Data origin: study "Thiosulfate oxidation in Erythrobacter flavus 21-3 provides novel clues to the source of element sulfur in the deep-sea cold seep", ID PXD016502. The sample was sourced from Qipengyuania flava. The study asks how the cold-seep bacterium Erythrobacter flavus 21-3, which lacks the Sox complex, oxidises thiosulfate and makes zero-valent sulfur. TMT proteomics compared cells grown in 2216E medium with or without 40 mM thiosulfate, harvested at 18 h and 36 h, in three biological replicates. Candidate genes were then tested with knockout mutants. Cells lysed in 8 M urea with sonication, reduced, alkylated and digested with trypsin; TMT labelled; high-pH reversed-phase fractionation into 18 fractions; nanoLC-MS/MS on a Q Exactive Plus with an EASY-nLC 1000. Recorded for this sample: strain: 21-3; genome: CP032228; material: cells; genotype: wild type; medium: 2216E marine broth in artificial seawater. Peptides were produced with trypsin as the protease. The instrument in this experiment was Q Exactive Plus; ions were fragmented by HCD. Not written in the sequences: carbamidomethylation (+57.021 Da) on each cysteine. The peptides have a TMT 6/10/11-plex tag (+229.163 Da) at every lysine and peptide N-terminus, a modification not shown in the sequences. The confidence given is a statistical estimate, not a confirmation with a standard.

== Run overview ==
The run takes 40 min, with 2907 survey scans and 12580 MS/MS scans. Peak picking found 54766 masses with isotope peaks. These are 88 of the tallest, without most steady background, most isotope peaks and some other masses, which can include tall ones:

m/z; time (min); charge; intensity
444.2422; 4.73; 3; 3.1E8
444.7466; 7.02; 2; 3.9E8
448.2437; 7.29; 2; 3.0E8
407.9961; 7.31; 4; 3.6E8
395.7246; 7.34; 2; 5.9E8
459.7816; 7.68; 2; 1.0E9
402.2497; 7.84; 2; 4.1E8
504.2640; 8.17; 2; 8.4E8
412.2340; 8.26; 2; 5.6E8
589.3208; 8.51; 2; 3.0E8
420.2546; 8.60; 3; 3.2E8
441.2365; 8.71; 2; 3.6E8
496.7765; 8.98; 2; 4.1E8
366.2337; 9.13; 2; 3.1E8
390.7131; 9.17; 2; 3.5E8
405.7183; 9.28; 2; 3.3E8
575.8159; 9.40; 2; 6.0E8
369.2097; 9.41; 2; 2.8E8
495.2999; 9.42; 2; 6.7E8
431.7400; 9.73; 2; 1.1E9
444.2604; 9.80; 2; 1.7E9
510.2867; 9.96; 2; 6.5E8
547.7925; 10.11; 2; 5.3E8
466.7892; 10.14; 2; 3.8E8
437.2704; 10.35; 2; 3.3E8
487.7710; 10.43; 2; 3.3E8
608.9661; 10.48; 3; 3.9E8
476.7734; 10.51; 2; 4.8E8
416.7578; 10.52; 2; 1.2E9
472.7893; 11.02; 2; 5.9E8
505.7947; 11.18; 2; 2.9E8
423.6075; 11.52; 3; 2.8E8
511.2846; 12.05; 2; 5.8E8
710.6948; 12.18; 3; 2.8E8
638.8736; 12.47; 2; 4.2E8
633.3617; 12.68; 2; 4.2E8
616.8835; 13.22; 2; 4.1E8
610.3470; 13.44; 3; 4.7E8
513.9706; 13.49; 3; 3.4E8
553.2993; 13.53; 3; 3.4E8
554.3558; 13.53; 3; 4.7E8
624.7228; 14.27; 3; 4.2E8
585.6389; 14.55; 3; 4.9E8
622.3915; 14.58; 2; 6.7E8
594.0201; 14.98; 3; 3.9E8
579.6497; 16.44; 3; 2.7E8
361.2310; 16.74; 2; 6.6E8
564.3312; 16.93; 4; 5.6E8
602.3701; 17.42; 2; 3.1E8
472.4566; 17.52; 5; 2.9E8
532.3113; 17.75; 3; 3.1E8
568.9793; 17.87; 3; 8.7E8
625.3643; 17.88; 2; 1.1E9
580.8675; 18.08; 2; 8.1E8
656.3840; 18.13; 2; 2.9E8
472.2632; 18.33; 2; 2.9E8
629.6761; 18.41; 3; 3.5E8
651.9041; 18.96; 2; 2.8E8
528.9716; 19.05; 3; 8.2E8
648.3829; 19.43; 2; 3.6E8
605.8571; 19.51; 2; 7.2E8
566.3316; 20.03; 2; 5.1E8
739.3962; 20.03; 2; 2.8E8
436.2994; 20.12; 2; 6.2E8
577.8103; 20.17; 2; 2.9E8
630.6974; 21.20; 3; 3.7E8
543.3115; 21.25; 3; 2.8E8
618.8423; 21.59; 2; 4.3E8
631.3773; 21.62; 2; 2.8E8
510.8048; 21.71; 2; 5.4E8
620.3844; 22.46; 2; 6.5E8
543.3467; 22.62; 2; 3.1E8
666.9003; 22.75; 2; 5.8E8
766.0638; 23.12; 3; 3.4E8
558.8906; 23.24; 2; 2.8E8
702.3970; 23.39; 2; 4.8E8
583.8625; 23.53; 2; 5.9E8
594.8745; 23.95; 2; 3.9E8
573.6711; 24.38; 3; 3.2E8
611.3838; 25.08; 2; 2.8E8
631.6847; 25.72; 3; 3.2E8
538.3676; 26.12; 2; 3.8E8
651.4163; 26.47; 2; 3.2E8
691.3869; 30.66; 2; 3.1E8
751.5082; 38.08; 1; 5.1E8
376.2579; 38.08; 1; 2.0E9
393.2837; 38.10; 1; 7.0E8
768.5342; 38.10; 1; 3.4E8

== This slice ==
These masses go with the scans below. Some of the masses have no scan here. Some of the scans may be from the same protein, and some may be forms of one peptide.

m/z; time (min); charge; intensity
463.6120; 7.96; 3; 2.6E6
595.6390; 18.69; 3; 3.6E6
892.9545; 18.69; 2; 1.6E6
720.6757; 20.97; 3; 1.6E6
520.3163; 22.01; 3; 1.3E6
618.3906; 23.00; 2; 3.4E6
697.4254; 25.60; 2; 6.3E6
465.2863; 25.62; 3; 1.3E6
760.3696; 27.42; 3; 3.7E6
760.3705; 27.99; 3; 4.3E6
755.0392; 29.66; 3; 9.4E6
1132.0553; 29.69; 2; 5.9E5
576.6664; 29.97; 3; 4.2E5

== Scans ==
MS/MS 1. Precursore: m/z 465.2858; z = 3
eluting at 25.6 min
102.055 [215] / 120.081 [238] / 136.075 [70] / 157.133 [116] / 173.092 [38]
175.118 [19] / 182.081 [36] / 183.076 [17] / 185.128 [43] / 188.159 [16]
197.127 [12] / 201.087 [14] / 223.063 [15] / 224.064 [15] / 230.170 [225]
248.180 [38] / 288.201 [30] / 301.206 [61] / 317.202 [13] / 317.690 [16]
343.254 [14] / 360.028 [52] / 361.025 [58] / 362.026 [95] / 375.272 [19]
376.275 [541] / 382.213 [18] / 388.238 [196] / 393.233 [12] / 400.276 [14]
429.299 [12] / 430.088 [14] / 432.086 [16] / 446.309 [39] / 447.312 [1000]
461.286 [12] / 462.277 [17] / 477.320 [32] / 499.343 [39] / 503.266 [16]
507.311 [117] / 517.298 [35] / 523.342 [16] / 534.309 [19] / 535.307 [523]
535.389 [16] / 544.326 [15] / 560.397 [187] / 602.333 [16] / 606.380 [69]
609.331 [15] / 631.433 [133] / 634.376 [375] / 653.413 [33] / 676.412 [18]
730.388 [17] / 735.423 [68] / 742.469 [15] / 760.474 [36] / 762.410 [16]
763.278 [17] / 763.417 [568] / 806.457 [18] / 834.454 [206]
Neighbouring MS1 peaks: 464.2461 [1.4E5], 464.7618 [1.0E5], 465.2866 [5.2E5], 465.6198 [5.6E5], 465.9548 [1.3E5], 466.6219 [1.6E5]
Fragment annotation: 376.28: y1 +K; 447.31: y2 +A; 560.40: y3 +L; 631.43: y4 +A; 760.47: y5 +E; 301.21: b1 +A; 388.24: b2 +S; 535.31: b3 +F; 634.38: b4 +V; 763.42: b5 +E; 834.45: b6 +A; 429.30: y2-H2O; 742.47: y5-H2O; 517.30: b3-H2O; 507.31: a3; 606.38: a4; 735.42: a5; 806.46: a6; 157.13: internal-AL-CO; 173.09: internal-EA-CO; 183.08: internal-EA-H2O; 185.13: internal-AL; 201.09: internal-EA; 102.06: immonium E; 120.08: immonium F; 230.17: cleaved tag
Possible sequences:
  ASFVEALAK 99%

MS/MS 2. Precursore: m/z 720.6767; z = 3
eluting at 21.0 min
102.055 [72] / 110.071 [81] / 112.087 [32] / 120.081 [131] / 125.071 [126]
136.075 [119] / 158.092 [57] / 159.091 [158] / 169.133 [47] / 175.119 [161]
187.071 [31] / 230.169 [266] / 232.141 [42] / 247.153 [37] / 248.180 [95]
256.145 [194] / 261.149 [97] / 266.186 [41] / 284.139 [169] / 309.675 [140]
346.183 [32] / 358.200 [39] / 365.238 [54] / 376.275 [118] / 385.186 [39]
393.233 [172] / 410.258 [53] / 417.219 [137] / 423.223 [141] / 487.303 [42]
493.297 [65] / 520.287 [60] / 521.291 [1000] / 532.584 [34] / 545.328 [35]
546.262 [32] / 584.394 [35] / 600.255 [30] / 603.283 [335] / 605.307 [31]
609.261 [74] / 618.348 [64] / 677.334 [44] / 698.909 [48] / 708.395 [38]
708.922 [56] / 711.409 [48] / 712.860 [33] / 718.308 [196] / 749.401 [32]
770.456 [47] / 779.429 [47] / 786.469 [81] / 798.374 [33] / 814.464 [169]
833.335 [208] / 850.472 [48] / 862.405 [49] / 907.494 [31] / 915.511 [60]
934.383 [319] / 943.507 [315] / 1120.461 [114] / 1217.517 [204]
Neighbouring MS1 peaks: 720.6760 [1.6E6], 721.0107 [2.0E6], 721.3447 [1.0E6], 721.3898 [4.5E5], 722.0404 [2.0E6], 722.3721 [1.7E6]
Fragment annotation: 175.12: y1 +R; 232.14: y2 +G; 346.18: y3 +N; 417.22: y4 +A; 546.26: y5 +E; 603.28: y6 +G; 718.31: y7 +D; 833.34: y8 +D; 934.38: y9 +T; 1120.46: y10 +W; 1217.52: y11 +P; 609.26: y11 2+; 393.23: b1 +Y; 521.29: b2 +Q; 618.35: b3 +P; 814.46: b5 +PV; 943.51: b6 +E; 158.09: y1-NH3; 600.26: y11-H2O 2+; 365.24: a1; 493.30: a2; 786.47: a5; 915.51: a6; 187.07: internal-GE; 256.15: internal-PW-CO; 284.14: internal-PW; 385.19: internal-PWT; 423.22: internal-PPVE; 102.06: immonium E; 112.09: immonium R-NH3; 136.08: immonium Y; 159.09: immonium W; 230.17: cleaved tag
Possible sequences:
  YQPPVEPWTDDGEANGR 99%

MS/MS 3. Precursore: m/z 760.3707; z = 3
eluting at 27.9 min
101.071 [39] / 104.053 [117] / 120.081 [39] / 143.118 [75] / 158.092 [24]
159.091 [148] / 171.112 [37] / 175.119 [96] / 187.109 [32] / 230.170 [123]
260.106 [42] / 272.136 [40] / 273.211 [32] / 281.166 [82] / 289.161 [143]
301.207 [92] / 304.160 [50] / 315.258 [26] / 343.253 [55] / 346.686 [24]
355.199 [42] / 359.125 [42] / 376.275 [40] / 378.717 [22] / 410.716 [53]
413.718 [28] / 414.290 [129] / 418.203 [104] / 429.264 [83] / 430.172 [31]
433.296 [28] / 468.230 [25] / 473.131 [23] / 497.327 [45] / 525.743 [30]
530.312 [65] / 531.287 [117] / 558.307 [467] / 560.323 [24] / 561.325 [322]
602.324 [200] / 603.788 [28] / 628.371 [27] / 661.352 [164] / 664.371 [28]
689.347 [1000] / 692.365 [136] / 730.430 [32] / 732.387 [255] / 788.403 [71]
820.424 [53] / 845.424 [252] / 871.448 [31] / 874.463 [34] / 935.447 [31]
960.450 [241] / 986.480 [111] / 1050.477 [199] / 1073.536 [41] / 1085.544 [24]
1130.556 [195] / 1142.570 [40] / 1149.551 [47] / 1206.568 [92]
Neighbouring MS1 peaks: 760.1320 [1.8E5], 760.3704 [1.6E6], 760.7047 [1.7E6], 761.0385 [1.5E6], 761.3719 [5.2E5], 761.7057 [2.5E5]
Fragment annotation: 175.12: y1 +R; 289.16: y2 +N; 418.20: y3 +E; 531.29: y4 +I; 602.32: y5 +A; 788.40: y6 +W; 845.42: y7 +G; 960.45: y8 +D; 1073.54: y9 +I; 1130.56: y10 +G; 343.25: b1 +L; 414.29: b2 +A; 561.33: b3 +M[Oxidation]; 692.37: b4 +M; 820.42: b5 +Q; 935.45: b6 +D; 1050.48: b7 +D; 1149.55: b8 +V; 1206.57: b9 +G; 158.09: y1-NH3; 272.14: y2-NH3; 497.33: b3-CH4SO; 628.37: b4-CH4SO; 871.45: b6-CH4SO; 986.48: b7-CH4SO; 1085.54: b8-CH4SO; 1142.57: b9-CH4SO; 315.26: a1; 664.37: a4; 143.12: internal-GI-CO; 171.11: internal-GI; 260.11: internal-MQ; 430.17: internal-DGWA; 101.07: immonium Q; 104.05: immonium M; 159.09: immonium W; 230.17: cleaved tag
Possible sequences:
  LAM[Oxidation]MQDDVGIDGWAIENR 99%

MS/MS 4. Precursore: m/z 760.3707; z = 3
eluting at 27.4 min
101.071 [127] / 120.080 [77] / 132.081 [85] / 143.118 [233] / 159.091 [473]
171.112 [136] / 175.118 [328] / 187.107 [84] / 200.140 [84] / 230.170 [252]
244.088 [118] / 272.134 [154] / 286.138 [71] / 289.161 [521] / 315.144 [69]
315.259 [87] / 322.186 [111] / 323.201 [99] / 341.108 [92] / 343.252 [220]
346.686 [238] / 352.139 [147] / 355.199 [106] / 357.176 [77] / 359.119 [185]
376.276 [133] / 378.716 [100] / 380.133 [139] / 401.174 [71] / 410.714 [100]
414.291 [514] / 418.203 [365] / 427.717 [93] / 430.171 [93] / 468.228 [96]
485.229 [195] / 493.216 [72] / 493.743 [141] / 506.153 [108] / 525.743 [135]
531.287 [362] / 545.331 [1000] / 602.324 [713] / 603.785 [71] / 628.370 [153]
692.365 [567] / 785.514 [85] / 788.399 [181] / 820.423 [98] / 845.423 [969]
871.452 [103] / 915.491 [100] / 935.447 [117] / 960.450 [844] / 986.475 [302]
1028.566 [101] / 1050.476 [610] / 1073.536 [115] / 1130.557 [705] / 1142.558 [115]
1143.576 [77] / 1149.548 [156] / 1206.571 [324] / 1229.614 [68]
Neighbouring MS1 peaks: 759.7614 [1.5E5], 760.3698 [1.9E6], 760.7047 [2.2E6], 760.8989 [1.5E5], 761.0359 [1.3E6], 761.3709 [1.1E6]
Same precursor as scan 3. A modification may sit on another residue here, which would move the fragments between the two sites. Recurring here: scan 3's y3, y4, y5, y6, y7, y8, y9 and y10.
Fragment annotation: 175.12: y1 +R; 289.16: y2 +N; 418.20: y3 +E; 531.29: y4 +I; 602.32: y5 +A; 788.40: y6 +W; 845.42: y7 +G; 960.45: y8 +D; 1073.54: y9 +I; 1130.56: y10 +G; 1229.61: y11 +V; 343.25: b1 +L; 414.29: b2 +A; 545.33: b3 +M; 692.37: b4 +M[Oxidation]; 820.42: b5 +Q; 935.45: b6 +D; 1050.48: b7 +D; 1149.55: b8 +V; 1206.57: b9 +G; 272.13: y2-NH3; 401.17: y3-NH3; 628.37: b4-CH4SO; 871.45: b6-CH4SO; 986.48: b7-CH4SO; 315.26: a1; 143.12: internal-GI-CO; 171.11: internal-GI; 286.14: internal-GID; 315.14: internal-GWA; 357.18: internal-IEN; 359.12: internal-QDD; 430.17: internal-DGWA; 506.15: internal-M[Oxidation]QDD; 101.07: immonium Q; 159.09: immonium W; 230.17: cleaved tag
Possible sequences:
  LAMM[Oxidation]QDDVGIDGWAIENR 99%

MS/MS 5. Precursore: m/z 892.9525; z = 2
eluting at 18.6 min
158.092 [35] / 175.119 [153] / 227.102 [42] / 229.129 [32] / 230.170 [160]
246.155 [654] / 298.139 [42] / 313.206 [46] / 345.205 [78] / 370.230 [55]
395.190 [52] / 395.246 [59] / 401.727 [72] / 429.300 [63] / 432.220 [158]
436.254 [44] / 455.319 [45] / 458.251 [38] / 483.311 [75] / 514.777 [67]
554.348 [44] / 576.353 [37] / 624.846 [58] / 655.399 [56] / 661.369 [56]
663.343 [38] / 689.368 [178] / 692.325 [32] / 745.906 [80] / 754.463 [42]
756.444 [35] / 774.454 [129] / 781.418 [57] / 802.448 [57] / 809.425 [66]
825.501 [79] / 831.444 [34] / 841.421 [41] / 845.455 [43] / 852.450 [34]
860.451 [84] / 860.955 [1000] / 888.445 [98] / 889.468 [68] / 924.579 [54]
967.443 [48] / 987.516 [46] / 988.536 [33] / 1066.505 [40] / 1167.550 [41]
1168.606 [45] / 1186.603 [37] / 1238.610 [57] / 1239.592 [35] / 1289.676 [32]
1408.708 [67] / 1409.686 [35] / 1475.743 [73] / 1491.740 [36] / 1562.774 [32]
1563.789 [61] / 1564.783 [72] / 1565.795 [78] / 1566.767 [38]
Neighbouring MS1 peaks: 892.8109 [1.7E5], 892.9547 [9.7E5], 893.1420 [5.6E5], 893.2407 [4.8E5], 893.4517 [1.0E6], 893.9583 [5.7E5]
Fragment annotation: 175.12: y1 +R; 246.16: y2 +A; 432.22: y4 +AD; 967.44: y9; 1066.51: y10 +V; 1167.55: y11 +T; 1238.61: y12 +A; 1408.71: y14 +GI; 158.09: y1-NH3; 229.13: y2-NH3; 370.23: b2-CH4SO; 483.31: b3-CH4SO; 554.35: b4-CH4SO; 655.40: b5-CH4SO; 754.46: b6-CH4SO; 825.50: b7-CH4SO; 860.96: precursor-CH4SO 2+; 230.17: cleaved tag
Possible sequences:
  M[Oxidation]GIATVAVYSDADAR 99%

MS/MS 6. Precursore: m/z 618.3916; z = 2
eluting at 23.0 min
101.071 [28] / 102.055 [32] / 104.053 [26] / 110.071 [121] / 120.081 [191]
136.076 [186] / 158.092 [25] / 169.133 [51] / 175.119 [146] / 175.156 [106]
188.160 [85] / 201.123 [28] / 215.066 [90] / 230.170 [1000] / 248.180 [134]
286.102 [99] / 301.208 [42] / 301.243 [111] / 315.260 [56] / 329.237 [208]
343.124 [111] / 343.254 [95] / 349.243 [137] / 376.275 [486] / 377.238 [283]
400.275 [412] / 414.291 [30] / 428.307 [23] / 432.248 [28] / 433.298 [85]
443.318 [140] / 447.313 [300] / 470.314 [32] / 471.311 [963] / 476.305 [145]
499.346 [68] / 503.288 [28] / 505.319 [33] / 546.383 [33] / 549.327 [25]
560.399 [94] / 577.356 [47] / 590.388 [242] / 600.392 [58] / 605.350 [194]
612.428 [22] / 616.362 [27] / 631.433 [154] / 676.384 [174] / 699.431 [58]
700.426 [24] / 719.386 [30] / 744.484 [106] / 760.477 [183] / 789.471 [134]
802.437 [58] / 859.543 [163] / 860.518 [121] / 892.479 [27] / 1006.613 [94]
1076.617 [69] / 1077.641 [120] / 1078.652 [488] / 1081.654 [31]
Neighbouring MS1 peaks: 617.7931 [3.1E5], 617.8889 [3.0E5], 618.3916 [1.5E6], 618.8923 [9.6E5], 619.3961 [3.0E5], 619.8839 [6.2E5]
Against scan 1, this peptide measures about 158.07 Da lighter. Recurring here: that scan's y1, y2, y3, y4 and y5. Shifted by that mass: scan 1's b3 to 377.24 (b1 here), b4 to 476.31 (b2 here), b5 to 605.35 (b3 here), b6 to 676.38 (b4 here).
Fragment annotation: 376.28: y1 +K; 447.31: y2 +A; 560.40: y3 +L; 631.43: y4 +A; 760.48: y5 +E; 859.54: y6 +V; 377.24: b1 +F; 476.31: b2 +V; 605.35: b3 +E; 676.38: b4 +A; 789.47: b5 +L; 349.24: a1; 577.36: a3; 102.06: immonium E; 120.08: immonium F; 230.17: cleaved tag
Possible sequences:
  FVEALAK 99%

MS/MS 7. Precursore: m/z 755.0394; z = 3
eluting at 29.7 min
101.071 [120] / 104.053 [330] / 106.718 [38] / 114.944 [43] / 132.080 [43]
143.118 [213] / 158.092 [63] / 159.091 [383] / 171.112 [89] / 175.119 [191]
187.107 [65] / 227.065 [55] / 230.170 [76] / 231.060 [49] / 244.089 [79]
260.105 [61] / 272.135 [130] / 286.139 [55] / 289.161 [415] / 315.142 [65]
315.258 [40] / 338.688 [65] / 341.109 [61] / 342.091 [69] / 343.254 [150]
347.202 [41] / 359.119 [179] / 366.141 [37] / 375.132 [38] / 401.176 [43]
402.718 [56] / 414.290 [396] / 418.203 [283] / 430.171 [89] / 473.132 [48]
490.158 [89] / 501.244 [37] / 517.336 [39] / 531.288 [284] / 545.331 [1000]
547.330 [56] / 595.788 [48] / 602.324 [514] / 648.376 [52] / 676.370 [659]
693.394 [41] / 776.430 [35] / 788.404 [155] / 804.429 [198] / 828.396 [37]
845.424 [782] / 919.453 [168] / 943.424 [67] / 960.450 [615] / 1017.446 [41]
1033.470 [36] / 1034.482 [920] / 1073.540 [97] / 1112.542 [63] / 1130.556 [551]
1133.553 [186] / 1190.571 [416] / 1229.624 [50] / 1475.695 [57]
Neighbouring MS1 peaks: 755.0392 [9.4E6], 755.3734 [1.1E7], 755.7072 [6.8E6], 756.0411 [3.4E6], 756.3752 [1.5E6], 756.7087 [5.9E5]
Compared with scan 3, this peptide measures about 15.99 Da lighter. The peaks in common include scan 3's y3, y4, y5, y6, y7, y8, y9 and y10. Shifted by that mass: that scan's b3 to 545.33, b4 to 676.37, b5 to 804.43, b6 to 919.45, b7 to 1034.48.
Fragment annotation: 175.12: y1 +R; 289.16: y2 +N; 418.20: y3 +E; 531.29: y4 +I; 602.32: y5 +A; 788.40: y6 +W; 845.42: y7 +G; 960.45: y8 +D; 1073.54: y9 +I; 1130.56: y10 +G; 1229.62: y11 +V; 343.25: b1 +L; 414.29: b2 +A; 545.33: b3 +M; 676.37: b4 +M; 804.43: b5 +Q; 919.45: b6 +D; 1034.48: b7 +D; 1133.55: b8 +V; 1190.57: b9 +G; 1475.70: b12 +IDG; 158.09: y1-NH3; 272.14: y2-NH3; 401.18: y3-NH3; 828.40: y7-NH3; 943.42: y8-NH3; 1112.54: y10-H2O; 1017.45: b7-NH3; 315.26: a1; 517.34: a3; 648.38: a4; 776.43: a5; 143.12: internal-GI-CO; 171.11: internal-GI; 231.06: internal-DD; 260.11: internal-MQ; 286.14: internal-GID; 315.14: internal-GWA; 359.12: internal-QDD; 375.13: internal-MQD; 430.17: internal-DGWA; 490.16: internal-MQDD; 101.07: immonium Q; 104.05: immonium M; 159.09: immonium W; 230.17: cleaved tag
Possible sequences:
  LAMMQDDVGIDGWAIENR 99%

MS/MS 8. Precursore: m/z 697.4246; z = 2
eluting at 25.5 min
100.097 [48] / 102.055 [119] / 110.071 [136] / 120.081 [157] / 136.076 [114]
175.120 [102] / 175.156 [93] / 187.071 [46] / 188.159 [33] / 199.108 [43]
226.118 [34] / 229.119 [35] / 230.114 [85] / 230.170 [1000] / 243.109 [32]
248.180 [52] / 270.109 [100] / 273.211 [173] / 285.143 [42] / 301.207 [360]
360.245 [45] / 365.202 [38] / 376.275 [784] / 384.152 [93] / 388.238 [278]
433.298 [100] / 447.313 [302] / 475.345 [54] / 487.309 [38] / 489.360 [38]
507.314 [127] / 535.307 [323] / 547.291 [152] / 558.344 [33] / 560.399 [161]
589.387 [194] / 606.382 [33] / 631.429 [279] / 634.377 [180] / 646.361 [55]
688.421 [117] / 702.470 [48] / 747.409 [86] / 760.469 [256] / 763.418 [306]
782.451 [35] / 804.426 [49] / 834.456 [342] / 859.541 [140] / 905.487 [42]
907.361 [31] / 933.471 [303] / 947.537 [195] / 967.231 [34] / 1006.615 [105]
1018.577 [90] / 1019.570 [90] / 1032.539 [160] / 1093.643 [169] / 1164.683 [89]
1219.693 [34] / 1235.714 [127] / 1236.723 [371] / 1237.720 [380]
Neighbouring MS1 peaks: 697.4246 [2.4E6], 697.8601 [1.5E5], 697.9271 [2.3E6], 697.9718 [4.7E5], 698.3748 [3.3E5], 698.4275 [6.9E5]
Same neutral mass as scan 1, in a different charge state and at about the same time. Recurring here: that scan's b4, b5, b6, y1, y2, y3, y4 and y5.
Fragment annotation: 376.28: y1 +K; 447.31: y2 +A; 560.40: y3 +L; 631.43: y4 +A; 760.47: y5 +E; 859.54: y6 +V; 1006.62: y7 +F; 1093.64: y8 +S; 301.21: b1 +A; 388.24: b2 +S; 535.31: b3 +F; 634.38: b4 +V; 763.42: b5 +E; 834.46: b6 +A; 947.54: b7 +L; 1018.58: b8 +A; 273.21: a1; 360.25: a2; 507.31: a3; 606.38: a4; 688.42: precursor-H2O 2+; 229.12: internal-VE; 102.06: immonium E; 120.08: immonium F; 230.17: cleaved tag
Possible sequences:
  ASFVEALAK 99%

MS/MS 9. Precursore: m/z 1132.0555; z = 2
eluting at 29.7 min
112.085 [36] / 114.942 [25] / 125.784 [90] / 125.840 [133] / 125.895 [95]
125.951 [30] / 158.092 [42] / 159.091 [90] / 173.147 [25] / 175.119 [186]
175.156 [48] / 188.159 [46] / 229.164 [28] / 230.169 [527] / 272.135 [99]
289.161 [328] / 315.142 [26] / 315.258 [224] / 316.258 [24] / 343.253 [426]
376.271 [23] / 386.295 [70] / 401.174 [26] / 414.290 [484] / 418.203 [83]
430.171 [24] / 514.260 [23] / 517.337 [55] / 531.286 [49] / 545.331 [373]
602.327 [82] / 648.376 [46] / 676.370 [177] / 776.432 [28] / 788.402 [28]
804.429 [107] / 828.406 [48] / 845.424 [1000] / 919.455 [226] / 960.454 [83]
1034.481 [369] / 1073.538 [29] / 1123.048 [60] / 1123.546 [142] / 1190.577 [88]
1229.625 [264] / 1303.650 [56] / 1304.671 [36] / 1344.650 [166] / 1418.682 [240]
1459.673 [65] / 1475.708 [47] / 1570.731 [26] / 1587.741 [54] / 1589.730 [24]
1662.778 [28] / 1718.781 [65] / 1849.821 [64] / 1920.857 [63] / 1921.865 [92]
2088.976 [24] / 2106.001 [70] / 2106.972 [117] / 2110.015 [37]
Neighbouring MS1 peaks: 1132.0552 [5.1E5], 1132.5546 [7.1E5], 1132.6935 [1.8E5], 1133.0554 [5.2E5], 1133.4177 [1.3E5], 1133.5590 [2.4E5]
Same neutral mass as scan 7, in a different charge state and at about the same time. The peaks in common include that scan's y3, y4, y5, y6, y7, y8, y9 and y11.
Fragment annotation: 175.12: y1 +R; 289.16: y2 +N; 418.20: y3 +E; 531.29: y4 +I; 602.33: y5 +A; 788.40: y6 +W; 845.42: y7 +G; 960.45: y8 +D; 1073.54: y9 +I; 1229.63: y11 +VG; 1344.65: y12 +D; 1459.67: y13 +D; 1587.74: y14 +Q; 1718.78: y15 +M; 1849.82: y16 +M; 1920.86: y17 +A; 343.25: b1 +L; 414.29: b2 +A; 545.33: b3 +M; 676.37: b4 +M; 804.43: b5 +Q; 919.46: b6 +D; 1034.48: b7 +D; 1190.58: b9 +VG; 1303.65: b10 +I; 1418.68: b11 +D; 1475.71: b12 +G; 2088.98: b17; 158.09: y1-NH3; 272.14: y2-NH3; 401.17: y3-NH3; 514.26: y4-NH3; 828.41: y7-NH3; 315.26: a1; 386.30: a2; 517.34: a3; 648.38: a4; 776.43: a5; 1123.05: precursor-H2O 2+; 1123.55: precursor-NH3 2+; 315.14: internal-GWA; 430.17: internal-DGWA; 112.09: immonium R-NH3; 159.09: immonium W; 230.17: cleaved tag; 1921.87: y17 M+1
Possible sequences:
  LAMMQDDVGIDGWAIENR 99%

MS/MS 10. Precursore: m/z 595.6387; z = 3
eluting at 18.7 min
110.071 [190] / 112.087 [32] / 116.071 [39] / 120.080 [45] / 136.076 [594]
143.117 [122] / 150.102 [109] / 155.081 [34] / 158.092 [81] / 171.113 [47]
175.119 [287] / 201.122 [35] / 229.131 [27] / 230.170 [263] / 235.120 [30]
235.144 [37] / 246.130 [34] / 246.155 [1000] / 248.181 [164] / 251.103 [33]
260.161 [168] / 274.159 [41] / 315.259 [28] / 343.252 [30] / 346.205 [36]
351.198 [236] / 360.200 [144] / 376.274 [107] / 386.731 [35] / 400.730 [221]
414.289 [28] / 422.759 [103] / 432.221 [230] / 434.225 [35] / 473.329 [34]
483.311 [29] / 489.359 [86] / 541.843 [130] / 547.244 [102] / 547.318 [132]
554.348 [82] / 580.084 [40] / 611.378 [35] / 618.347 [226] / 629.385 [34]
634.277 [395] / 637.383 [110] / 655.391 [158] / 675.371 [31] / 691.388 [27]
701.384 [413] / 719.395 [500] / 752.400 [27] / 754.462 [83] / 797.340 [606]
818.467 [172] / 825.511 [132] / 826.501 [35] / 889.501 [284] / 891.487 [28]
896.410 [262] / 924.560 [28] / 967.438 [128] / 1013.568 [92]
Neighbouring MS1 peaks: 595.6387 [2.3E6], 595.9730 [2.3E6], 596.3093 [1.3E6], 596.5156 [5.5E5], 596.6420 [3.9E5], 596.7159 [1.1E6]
Same neutral mass as scan 5, at another charge and at about the same time. The peaks in common include that scan's y1, y2, y4 and y9.
Fragment annotation: 175.12: y1 +R; 246.16: y2 +A; 432.22: y4 +AD; 547.24: y5 +D; 634.28: y6 +S; 797.34: y7 +Y; 896.41: y8 +V; 967.44: y9 +A; 434.23: b2 +M[Oxidation]G; 618.35: b4 +IA; 719.40: b5 +T; 818.47: b6 +V; 889.50: b7 +A; 158.09: y1-NH3; 229.13: y2-NH3; 483.31: b3-CH4SO; 554.35: b4-CH4SO; 701.38: b5-H2O; 754.46: b6-CH4SO; 143.12: internal-GI-CO; 171.11: internal-GI; 201.12: internal-TV; 251.10: internal-YS; 112.09: immonium R-NH3; 136.08: immonium Y; 230.17: cleaved tag
Possible sequences:
  M[Oxidation]GIATVAVYSDADAR 99%

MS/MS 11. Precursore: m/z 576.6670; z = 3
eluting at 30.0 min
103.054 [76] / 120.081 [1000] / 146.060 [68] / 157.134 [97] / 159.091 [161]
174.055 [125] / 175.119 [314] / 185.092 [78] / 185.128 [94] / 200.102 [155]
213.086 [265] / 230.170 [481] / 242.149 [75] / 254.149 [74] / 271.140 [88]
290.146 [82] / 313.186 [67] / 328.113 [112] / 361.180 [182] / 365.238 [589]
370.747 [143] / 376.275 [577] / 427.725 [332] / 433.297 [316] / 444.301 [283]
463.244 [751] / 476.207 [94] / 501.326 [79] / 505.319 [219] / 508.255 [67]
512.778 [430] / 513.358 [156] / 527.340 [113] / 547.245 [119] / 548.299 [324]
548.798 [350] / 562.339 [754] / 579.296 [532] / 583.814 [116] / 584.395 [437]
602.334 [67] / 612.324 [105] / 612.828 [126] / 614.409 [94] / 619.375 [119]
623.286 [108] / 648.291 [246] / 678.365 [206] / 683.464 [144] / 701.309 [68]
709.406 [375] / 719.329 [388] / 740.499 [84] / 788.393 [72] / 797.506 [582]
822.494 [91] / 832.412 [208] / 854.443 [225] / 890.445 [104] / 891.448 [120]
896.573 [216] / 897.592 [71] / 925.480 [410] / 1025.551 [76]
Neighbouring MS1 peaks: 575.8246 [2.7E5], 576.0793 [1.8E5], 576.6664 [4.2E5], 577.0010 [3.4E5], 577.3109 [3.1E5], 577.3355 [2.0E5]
Fragment annotation: 175.12: y1 +R; 290.15: y2 +D; 361.18: y3 +A; 476.21: y4 +D; 547.25: y5 +A; 648.29: y6 +T; 719.33: y7 +A; 832.41: y8 +I; 513.36: b3 +VLA; 584.40: b4 +A; 683.46: b5 +V; 797.51: b7 +GG; 896.57: b8 +V; 242.15: internal-AAV; 313.19: internal-VGGV; 230.17: cleaved tag
Possible sequences:
  VLAAVGGVIATADADR 99%

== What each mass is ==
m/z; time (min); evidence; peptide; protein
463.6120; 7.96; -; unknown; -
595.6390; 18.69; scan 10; M[Oxidation]GIATVAVYSDADAR; propionyl-CoA carboxylase (A0A5P6NBS2)
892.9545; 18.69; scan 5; M[Oxidation]GIATVAVYSDADAR; propionyl-CoA carboxylase (A0A5P6NBS2)
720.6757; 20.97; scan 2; YQPPVEPWTDDGEANGR; propionyl-CoA carboxylase (A0A5P6NBS2)
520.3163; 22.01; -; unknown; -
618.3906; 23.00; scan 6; FVEALAK; propionyl-CoA carboxylase (A0A5P6NBS2)
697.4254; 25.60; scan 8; ASFVEALAK; propionyl-CoA carboxylase (A0A5P6NBS2)
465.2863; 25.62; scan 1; ASFVEALAK; propionyl-CoA carboxylase (A0A5P6NBS2)
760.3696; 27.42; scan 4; LAMM[Oxidation]QDDVGIDGWAIENR; propionyl-CoA carboxylase (A0A5P6NBS2)
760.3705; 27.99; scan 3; LAM[Oxidation]MQDDVGIDGWAIENR; propionyl-CoA carboxylase (A0A5P6NBS2)
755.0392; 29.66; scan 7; LAMMQDDVGIDGWAIENR; propionyl-CoA carboxylase (A0A5P6NBS2)
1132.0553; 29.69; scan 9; LAMMQDDVGIDGWAIENR; propionyl-CoA carboxylase (A0A5P6NBS2)
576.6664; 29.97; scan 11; VLAAVGGVIATADADR; propionyl-CoA carboxylase (A0A5P6NBS2)

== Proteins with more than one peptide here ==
- Scans 1, 2, 3, 4, 5, 6, 7, 8, 9, 10 and 11: 6 peptides of propionyl-CoA carboxylase (D0Y83_09495, A0A5P6NBS2, Qipengyuania flava). These scans cover residues 24-38, 89-97, 325-342, 362-378 and 479-494 of its 688 residues.